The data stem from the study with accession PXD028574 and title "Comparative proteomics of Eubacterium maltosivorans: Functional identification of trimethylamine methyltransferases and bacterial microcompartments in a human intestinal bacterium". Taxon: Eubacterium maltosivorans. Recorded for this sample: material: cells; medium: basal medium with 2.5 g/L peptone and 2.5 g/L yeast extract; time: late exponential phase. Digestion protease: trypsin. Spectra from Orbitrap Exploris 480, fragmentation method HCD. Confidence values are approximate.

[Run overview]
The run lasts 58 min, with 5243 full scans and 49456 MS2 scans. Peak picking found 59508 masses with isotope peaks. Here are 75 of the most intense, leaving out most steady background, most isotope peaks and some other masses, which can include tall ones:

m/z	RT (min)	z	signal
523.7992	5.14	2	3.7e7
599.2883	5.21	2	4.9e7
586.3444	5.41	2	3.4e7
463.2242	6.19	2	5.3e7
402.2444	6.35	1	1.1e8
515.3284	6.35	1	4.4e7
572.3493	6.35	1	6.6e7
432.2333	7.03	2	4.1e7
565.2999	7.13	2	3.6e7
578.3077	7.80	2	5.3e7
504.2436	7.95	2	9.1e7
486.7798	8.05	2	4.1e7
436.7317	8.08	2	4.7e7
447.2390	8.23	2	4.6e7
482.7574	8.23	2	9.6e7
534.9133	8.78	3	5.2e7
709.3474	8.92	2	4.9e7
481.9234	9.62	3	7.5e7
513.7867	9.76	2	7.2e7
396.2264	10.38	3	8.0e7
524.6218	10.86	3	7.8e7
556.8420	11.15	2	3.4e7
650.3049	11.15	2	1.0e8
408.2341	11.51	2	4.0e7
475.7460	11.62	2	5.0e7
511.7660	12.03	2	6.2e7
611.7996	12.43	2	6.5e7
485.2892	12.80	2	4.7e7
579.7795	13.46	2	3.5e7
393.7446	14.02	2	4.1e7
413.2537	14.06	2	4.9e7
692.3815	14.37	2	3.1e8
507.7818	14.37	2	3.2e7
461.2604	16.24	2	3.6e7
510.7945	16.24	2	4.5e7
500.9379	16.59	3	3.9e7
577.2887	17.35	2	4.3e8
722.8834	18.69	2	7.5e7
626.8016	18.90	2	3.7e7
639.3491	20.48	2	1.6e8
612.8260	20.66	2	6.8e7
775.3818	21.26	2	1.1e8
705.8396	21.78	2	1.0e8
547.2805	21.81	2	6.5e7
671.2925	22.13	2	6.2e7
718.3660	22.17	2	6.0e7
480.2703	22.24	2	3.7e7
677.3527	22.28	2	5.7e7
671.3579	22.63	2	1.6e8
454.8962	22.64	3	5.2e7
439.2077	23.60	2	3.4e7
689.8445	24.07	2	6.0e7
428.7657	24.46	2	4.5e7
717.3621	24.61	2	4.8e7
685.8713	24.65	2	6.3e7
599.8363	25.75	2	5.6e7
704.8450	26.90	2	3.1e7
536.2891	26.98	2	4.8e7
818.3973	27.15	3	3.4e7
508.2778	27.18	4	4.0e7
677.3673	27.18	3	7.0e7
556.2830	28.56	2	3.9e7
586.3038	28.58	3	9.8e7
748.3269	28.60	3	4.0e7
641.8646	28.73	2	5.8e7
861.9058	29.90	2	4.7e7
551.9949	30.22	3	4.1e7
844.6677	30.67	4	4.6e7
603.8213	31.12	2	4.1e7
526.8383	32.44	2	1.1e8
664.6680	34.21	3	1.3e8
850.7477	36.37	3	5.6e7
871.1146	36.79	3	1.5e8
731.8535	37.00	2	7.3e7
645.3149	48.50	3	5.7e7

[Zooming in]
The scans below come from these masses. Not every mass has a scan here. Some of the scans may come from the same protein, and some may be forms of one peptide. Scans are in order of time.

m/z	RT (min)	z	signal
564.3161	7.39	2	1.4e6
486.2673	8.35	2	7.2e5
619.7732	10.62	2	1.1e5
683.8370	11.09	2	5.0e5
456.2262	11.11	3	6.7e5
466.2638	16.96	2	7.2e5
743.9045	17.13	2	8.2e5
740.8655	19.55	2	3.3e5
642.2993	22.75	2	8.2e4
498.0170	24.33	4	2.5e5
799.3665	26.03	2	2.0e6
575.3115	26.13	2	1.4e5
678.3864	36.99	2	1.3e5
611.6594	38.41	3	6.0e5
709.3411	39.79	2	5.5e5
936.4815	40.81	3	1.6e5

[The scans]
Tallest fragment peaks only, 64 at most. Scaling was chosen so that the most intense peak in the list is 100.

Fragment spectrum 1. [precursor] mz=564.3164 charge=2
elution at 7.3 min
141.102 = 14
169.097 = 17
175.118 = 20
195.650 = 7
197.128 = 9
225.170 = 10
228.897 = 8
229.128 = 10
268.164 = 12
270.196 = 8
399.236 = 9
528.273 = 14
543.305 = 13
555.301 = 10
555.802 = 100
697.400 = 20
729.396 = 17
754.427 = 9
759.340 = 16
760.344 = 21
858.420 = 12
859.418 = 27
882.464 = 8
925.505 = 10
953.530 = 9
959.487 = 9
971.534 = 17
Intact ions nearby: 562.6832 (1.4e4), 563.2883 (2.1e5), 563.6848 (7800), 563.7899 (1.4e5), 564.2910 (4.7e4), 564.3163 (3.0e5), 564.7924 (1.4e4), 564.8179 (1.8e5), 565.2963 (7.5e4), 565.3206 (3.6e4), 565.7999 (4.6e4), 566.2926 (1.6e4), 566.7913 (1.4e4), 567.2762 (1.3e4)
Ion assignments: y1 +R 175.118; y7 729.396; y9 +LE 971.534; b2 +RL 270.196; b3 +E 399.236; b6 +NAI 697.400; b7 +G 754.427; b8 +Q 882.464; b9 +A 953.530; y2-17 229.128; precursor-17^2+ 555.802
Match: RLENAIGQAR (high)

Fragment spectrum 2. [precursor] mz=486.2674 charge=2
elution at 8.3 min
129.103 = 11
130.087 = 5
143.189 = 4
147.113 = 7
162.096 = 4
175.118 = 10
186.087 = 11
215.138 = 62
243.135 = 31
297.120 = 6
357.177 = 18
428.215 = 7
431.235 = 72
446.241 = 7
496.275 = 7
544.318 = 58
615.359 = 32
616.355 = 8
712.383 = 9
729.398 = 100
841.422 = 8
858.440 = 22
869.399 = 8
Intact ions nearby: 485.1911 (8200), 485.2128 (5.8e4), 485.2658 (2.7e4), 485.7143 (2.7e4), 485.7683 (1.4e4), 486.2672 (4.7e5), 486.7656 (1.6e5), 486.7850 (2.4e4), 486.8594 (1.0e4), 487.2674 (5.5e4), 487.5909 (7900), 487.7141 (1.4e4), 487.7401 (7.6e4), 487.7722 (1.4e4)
Relative to scan 1, this peptide measures about 156.10 Da lighter. Recurring here: scan 1's y1 and y7. Moved by the same mass: that scan's b3 to 243.135 (b2 here).
Ion assignments: y1 +R 175.118; y4 +GQA 431.235; y5 +I 544.318; y6 +A 615.359; y7 +N 729.398; y8 +E 858.440; b2 +LE 243.135; b3 +N 357.177; b4 +A 428.215; y8-17 841.422; a2 215.138; internal NA 186.087
Match: LENAIGQAR (high)

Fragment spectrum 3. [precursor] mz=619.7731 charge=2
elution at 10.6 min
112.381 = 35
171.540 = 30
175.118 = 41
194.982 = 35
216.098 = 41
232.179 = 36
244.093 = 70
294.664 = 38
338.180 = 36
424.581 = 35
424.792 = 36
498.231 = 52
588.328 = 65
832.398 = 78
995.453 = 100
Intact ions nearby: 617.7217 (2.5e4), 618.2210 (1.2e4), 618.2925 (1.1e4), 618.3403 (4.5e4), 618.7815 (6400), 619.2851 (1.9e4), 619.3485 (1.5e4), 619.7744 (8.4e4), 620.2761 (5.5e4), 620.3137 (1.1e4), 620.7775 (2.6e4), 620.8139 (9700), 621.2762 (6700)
Ion assignments: y1 +R 175.118; y2 +Y 338.180; y4 +HI 588.328; y4^2+ 294.664; y6 +ED 832.398; y7 +Y 995.453; y7^2+ 498.231; b2 +NE 244.093; a2 216.098
Match: NEYEDHIYR (high)

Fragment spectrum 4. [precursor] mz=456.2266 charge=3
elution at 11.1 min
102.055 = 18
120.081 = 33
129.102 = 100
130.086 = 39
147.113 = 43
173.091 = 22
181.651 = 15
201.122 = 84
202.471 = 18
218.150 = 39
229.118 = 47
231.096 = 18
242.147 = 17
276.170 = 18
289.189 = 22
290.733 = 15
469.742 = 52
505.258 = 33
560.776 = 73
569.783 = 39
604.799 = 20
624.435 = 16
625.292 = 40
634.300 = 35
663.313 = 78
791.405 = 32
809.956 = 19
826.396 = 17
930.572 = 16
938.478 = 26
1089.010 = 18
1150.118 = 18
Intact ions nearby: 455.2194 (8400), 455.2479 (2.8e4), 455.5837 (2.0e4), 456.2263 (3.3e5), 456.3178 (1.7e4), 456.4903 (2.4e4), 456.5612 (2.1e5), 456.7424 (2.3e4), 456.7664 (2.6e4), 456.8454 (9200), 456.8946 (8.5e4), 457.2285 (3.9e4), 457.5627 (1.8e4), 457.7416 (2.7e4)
Ion assignments: y1 +K 147.113; y2 +A 218.150; y3 +A 289.189; y6 +DQM 663.313; y7 +K 791.405; y8 +F 938.478; y8^2+ 469.742; y9^2+ +A 505.258; y10^2+ +E 569.783; y11^2+ +E 634.300; b2 +VE 229.118; y1-18 129.102; y1-17 130.086; y10-18^2+ 560.776; y11-18^2+ 625.292; a2 201.122; internal FK 276.170; imm(E) 102.055; imm(F) 120.081
Match: VEEAFKDQMAAK (high)

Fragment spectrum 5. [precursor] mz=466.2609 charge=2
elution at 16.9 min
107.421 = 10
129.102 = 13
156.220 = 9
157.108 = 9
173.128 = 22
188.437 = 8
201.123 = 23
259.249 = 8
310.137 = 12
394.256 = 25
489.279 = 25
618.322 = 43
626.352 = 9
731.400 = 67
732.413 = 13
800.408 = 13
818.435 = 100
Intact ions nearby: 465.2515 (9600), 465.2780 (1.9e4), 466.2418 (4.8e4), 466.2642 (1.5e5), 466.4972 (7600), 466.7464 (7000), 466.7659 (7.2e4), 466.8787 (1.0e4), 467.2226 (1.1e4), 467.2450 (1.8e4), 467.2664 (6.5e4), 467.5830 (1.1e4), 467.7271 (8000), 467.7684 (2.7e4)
Ion assignments: y4 489.279; y5 +E 618.322; y6 +L 731.400; y7 +S 818.435; b2 +IS 201.123; y1-18 157.108; a2 173.128
Match: ISLENSIR (fairly high)

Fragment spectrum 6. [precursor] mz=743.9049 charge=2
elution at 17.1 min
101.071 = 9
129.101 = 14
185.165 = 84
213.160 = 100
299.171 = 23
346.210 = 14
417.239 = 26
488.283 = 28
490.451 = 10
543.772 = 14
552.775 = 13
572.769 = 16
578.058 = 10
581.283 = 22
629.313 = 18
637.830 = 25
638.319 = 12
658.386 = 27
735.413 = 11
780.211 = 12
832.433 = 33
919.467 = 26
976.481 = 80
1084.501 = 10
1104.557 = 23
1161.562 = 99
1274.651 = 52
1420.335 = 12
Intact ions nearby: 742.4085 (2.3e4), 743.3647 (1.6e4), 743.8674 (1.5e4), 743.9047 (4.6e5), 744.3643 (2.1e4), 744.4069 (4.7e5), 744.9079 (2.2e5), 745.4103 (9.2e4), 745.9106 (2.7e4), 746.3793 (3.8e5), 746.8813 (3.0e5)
Ion assignments: y4 346.210; y5 +A 417.239; y6 +A 488.283; y8 +GI 658.386; y9 +C(pam) 832.433; y10 +S 919.467; y11 +G 976.481; y12 +Q 1104.557; y12^2+ 552.775; y13 +G 1161.562; y13^2+ 581.283; y14 +I 1274.651; y14^2+ 637.830; b2 +VI 213.160; y1-18 129.101; y12-18^2+ 543.772; y13-17^2+ 572.769; y14-17^2+ 629.313; a2 185.165; internal IGQ 299.171; imm(Q) 101.071
Match: VIIGQGSC(pam)GIAAGAAK (fairly high)

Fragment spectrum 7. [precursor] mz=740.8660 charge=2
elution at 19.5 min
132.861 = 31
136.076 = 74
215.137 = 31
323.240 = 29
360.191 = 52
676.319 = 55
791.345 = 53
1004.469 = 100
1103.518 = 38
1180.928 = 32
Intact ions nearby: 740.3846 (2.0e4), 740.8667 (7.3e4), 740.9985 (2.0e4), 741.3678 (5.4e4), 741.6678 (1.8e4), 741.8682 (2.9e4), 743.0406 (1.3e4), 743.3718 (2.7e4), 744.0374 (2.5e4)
Ion assignments: y6 676.319; y7 +D 791.345; y9 +NV 1004.469; y10 +V 1103.518; b2 +IT 215.137; b3-18 360.191; imm(Y) 136.076
Match: ITYVNVDTGDVER (fairly high)

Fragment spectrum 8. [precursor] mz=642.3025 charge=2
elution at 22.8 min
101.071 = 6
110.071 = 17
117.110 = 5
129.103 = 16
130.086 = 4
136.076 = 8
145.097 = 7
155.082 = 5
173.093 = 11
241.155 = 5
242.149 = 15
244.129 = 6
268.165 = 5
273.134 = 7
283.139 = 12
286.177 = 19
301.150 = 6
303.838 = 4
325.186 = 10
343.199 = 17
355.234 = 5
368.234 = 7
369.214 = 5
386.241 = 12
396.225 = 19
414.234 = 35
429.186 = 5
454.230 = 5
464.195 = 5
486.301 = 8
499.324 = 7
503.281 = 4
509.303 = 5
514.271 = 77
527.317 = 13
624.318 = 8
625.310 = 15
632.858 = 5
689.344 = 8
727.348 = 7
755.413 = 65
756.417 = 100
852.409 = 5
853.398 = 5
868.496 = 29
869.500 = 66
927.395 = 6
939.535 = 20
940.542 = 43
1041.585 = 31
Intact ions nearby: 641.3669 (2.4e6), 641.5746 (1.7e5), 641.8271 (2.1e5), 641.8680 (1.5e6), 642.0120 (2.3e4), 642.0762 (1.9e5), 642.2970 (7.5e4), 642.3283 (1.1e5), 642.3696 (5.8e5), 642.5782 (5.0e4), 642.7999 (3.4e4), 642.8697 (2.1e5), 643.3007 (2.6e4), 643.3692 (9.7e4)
Ion assignments: none made
Match: none found
Part of the spectrum fits: AGITAIIQPGGAGR (2+), giving b3 242.149; b4 343.199; b5 414.234; y6 514.271; b6 527.317; y8 755.413; y9 868.496; y10 939.535

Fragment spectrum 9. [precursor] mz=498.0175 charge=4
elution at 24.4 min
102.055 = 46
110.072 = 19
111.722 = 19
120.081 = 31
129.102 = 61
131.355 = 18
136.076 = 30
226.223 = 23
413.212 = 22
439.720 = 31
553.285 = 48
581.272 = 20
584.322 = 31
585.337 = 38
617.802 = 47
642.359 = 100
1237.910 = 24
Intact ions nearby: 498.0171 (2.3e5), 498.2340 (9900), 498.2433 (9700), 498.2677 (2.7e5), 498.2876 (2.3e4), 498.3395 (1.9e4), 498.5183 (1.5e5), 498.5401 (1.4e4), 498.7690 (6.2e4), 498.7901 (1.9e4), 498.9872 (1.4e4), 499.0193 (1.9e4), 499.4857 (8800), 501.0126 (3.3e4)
Ion assignments: y4 585.337; y5 +G 642.359; b5 581.272; b8^2+ +PLS 439.720; b10^2+ +IN 553.285; b11^2+ +E 617.802; y1-18 129.102; imm(E) 102.055; imm(H) 110.072; imm(F) 120.081; imm(Y) 136.076
Match: KEGEHPLSINELGFYKK (fairly high)

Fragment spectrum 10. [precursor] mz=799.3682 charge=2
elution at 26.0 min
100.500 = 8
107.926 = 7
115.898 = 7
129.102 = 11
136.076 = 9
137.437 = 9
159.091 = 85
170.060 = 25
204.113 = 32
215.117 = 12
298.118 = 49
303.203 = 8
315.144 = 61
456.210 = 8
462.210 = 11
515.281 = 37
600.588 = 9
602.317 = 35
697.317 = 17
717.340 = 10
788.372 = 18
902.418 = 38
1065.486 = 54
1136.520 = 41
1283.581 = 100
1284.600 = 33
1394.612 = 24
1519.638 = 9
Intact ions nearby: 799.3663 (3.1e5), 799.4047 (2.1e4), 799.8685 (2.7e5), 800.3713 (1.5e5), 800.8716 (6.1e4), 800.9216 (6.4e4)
Ion assignments: y3 +GVK 303.203; y5 +PD 515.281; y6 +S 602.317; y7 +D 717.340; y8 +A 788.372; y9 +N 902.418; y10 +Y 1065.486; y11 +A 1136.520; y12 +F 1283.581; b2 +WQ 315.144; b3 +F 462.210; y1-18 129.102; y13-17 1394.612; y13-18^2+ 697.317; b2-17 298.118; imm(Y) 136.076; imm(W) 159.091
Match: WQFAYNADSPDGVK (high)

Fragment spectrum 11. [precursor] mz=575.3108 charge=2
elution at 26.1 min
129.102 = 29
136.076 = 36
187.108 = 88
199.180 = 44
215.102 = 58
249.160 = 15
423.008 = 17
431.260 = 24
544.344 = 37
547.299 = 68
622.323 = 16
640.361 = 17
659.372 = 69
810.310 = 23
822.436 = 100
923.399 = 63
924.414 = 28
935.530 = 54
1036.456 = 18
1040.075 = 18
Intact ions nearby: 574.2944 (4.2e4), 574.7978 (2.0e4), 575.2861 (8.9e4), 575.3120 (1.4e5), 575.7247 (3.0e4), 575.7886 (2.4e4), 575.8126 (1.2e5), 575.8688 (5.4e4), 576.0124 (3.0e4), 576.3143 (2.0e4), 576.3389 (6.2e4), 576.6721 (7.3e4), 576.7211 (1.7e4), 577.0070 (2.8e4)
Ion assignments: y5 431.260; y6 +I 544.344; y7 +D 659.372; y8 +Y 822.436; b2 +DV 215.102; y1-18 129.102; a2 187.108; imm(Y) 136.076
Match: DVIYDIGGGIK (high)

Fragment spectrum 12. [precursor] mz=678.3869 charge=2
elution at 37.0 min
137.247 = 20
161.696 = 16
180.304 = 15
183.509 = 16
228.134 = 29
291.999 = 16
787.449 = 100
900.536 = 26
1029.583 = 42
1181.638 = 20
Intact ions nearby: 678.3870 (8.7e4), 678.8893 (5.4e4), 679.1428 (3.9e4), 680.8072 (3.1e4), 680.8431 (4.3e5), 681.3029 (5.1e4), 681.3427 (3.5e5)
Ion assignments: y7 787.449; y8 +I 900.536; y9 +E 1029.583; b3 +GGL 228.134
Match: GGLVEIPMGLTLR (fairly high)

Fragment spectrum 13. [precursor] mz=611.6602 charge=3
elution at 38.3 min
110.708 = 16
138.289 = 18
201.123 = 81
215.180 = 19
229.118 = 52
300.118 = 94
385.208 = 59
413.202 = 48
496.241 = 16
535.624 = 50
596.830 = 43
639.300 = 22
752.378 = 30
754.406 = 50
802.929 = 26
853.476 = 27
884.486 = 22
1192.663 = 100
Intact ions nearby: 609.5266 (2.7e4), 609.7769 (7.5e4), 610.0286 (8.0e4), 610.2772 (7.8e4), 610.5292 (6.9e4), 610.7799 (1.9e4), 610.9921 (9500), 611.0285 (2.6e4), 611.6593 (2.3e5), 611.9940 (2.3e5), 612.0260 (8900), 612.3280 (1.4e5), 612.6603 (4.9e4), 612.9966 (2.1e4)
Ion assignments: y6 754.406; y7 +V 853.476; y10 +PEL 1192.663; y10^2+ 596.830; y14^2+ 802.929; y14^3+ 535.624; b2 +VE 229.118; b4 +PS 413.202; a2 201.123; a4 385.208; internal PSD 300.118; internal PSDIPE 639.300
Match: VEPSDIPELVEEHLVK (fairly high)

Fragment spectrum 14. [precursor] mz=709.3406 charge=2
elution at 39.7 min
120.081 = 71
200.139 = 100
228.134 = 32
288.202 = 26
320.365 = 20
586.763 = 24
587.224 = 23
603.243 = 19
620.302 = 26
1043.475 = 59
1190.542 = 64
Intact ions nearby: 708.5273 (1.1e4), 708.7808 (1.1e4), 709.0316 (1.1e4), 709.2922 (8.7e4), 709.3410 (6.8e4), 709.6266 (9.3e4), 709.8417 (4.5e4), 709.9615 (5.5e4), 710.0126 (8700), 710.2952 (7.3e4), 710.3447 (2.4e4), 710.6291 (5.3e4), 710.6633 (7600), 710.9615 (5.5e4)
Ion assignments: y2 +LR 288.202; y9 1043.475; y10 +F 1190.542; b2 +NI 228.134; y5-17 620.302; y10-18^2+ 586.763; a2 200.139; imm(F) 120.081
Match: NIFGSDFSFDLR (fairly high)

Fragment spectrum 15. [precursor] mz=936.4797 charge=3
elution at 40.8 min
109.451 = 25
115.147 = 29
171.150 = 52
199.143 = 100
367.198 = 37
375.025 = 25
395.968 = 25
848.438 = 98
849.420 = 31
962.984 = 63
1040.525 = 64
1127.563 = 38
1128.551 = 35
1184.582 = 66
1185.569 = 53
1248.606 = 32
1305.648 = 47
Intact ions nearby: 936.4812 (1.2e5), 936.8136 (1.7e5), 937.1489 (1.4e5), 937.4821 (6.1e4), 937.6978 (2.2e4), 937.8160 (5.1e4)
Ion assignments: y3 +GYK 367.198; y14^2+ 848.438; y18^2+ 1040.525; y19^2+ +C(pam) 1127.563; y20^2+ +N 1184.582; y21^2+ +Q 1248.606; b2 +VV 199.143; a2 171.150
Match: VVLQNC(pam)GVIDPERIEDYLVVDGYK (low)

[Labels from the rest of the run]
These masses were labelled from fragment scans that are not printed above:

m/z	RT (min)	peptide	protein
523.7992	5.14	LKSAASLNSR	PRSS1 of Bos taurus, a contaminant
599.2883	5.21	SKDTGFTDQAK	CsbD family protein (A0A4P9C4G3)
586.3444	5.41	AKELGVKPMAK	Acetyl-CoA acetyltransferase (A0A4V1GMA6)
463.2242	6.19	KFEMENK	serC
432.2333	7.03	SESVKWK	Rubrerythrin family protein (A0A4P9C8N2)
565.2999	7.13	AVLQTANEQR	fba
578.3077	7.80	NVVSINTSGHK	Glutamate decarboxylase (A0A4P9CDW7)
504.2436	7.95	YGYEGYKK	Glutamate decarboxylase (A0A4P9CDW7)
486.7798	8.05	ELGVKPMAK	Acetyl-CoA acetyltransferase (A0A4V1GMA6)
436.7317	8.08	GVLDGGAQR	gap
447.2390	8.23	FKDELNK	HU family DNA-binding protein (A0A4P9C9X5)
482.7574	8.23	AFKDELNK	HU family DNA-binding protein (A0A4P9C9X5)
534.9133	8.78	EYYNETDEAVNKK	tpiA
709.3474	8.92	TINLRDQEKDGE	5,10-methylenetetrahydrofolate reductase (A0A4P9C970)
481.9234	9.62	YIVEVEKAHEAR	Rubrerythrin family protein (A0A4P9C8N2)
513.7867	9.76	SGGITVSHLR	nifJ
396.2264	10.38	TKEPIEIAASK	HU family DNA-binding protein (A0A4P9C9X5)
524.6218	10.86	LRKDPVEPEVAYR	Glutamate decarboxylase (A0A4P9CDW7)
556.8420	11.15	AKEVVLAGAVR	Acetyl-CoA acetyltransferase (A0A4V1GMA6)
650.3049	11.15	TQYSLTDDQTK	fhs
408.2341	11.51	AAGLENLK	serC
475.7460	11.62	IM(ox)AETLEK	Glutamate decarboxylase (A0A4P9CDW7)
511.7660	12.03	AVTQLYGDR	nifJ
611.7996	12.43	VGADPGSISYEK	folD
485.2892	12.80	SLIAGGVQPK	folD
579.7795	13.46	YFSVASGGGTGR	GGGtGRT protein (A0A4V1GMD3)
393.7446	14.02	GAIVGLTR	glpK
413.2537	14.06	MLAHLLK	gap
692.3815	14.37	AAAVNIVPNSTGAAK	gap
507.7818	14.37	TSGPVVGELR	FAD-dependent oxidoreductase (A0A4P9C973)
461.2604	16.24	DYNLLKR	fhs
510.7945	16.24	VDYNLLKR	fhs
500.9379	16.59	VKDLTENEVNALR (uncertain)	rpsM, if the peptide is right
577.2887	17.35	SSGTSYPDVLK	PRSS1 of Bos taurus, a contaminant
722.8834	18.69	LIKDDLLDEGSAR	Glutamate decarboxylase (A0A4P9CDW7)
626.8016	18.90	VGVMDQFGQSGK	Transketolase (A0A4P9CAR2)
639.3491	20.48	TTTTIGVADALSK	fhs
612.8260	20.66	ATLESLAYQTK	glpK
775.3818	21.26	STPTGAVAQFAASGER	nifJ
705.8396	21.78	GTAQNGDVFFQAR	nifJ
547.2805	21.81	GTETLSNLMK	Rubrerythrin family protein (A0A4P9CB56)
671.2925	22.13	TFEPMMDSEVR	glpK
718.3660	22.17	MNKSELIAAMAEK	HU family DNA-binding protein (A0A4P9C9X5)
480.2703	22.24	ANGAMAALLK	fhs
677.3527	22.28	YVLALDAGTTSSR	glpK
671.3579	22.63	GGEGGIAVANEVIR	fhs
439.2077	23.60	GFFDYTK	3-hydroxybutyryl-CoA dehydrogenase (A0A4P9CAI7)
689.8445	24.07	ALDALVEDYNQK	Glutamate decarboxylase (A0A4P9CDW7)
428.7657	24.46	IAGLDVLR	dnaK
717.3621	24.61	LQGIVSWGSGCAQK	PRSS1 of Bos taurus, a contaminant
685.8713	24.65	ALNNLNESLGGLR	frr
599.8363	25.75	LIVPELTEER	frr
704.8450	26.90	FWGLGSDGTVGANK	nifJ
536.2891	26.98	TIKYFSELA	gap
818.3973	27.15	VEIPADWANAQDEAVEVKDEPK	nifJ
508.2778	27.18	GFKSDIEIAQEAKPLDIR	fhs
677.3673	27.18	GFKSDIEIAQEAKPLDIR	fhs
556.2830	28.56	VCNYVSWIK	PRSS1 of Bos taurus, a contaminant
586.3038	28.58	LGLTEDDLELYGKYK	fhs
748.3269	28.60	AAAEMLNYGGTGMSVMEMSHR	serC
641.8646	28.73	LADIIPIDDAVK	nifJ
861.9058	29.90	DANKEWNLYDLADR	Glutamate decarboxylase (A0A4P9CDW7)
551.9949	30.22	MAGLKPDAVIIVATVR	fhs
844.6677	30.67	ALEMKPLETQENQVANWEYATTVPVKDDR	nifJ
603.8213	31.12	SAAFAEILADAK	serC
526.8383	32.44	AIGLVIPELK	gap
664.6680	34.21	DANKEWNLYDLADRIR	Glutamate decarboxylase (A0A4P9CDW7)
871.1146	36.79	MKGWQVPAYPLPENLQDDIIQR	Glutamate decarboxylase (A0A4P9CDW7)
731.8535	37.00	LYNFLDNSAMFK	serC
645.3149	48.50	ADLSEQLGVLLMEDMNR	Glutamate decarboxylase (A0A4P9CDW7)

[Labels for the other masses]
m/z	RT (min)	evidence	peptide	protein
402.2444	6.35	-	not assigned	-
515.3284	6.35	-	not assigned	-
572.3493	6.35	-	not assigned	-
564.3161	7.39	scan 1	RLENAIGQAR	NADH-quinone oxidoreductase subunit NuoF (A0A4P9C6A1)
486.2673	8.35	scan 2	LENAIGQAR	NADH-quinone oxidoreductase subunit NuoF (A0A4P9C6A1)
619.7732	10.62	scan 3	NEYEDHIYR	NADH-quinone oxidoreductase subunit NuoF (A0A4P9C6A1)
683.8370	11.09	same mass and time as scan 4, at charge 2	VEEAFKDQMAAK	NADH-quinone oxidoreductase subunit NuoF (A0A4P9C6A1)
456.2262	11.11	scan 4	VEEAFKDQMAAK	NADH-quinone oxidoreductase subunit NuoF (A0A4P9C6A1)
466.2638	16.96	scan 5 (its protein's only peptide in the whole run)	ISLENSIR	XRE family transcriptional regulator (A0A2A5T8M7) (rests on one peptide)
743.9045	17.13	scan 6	VIIGQGSC(pam)GIAAGAAK	NADH-quinone oxidoreductase subunit NuoF (A0A4P9C6A1)
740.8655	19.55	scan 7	ITYVNVDTGDVER	NADH-quinone oxidoreductase subunit NuoF (A0A4P9C6A1)
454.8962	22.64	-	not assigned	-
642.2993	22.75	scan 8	not assigned	-
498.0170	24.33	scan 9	KEGEHPLSINELGFYKK	4Fe-4S dicluster domain-containing protein (A0A4P9CDH4)
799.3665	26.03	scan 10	WQFAYNADSPDGVK	4Fe-4S dicluster domain-containing protein (A0A4P9CDH4)
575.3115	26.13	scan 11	DVIYDIGGGIK	NADH-quinone oxidoreductase subunit NuoF (A0A4P9C6A1)
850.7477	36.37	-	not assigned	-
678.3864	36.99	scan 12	GGLVEIPMGLTLR	NADH-quinone oxidoreductase subunit NuoF (A0A4P9C6A1)
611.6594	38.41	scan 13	VEPSDIPELVEEHLVK	4Fe-4S dicluster domain-containing protein (A0A4P9CDH4)
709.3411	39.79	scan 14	NIFGSDFSFDLR	NADH-quinone oxidoreductase subunit NuoF (A0A4P9C6A1)
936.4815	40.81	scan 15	VVLQNC(pam)GVIDPERIEDYLVVDGYK (only a guess)	NADH-quinone oxidoreductase subunit NuoF (A0A4P9C6A1), if the peptide is right

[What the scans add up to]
- Scans 1, 2, 3, 4, 6, 7, 11, 12 and 14: 9 peptides of NADH-quinone oxidoreductase subunit NuoF (CPZ25_006595, A0A4P9C6A1). These scans cover residues 6-33, 64-76, 235-244, 252-263, 352-375 and 509-517 of its 586 residues. Scan 15 may belong here too.
- Scans 9, 10 and 13: 3 peptides of 4Fe-4S dicluster domain-containing protein (CPZ25_017170, A0A4P9CDH4). These scans cover residues 70-85, 98-114 and 178-191 of its 599 residues.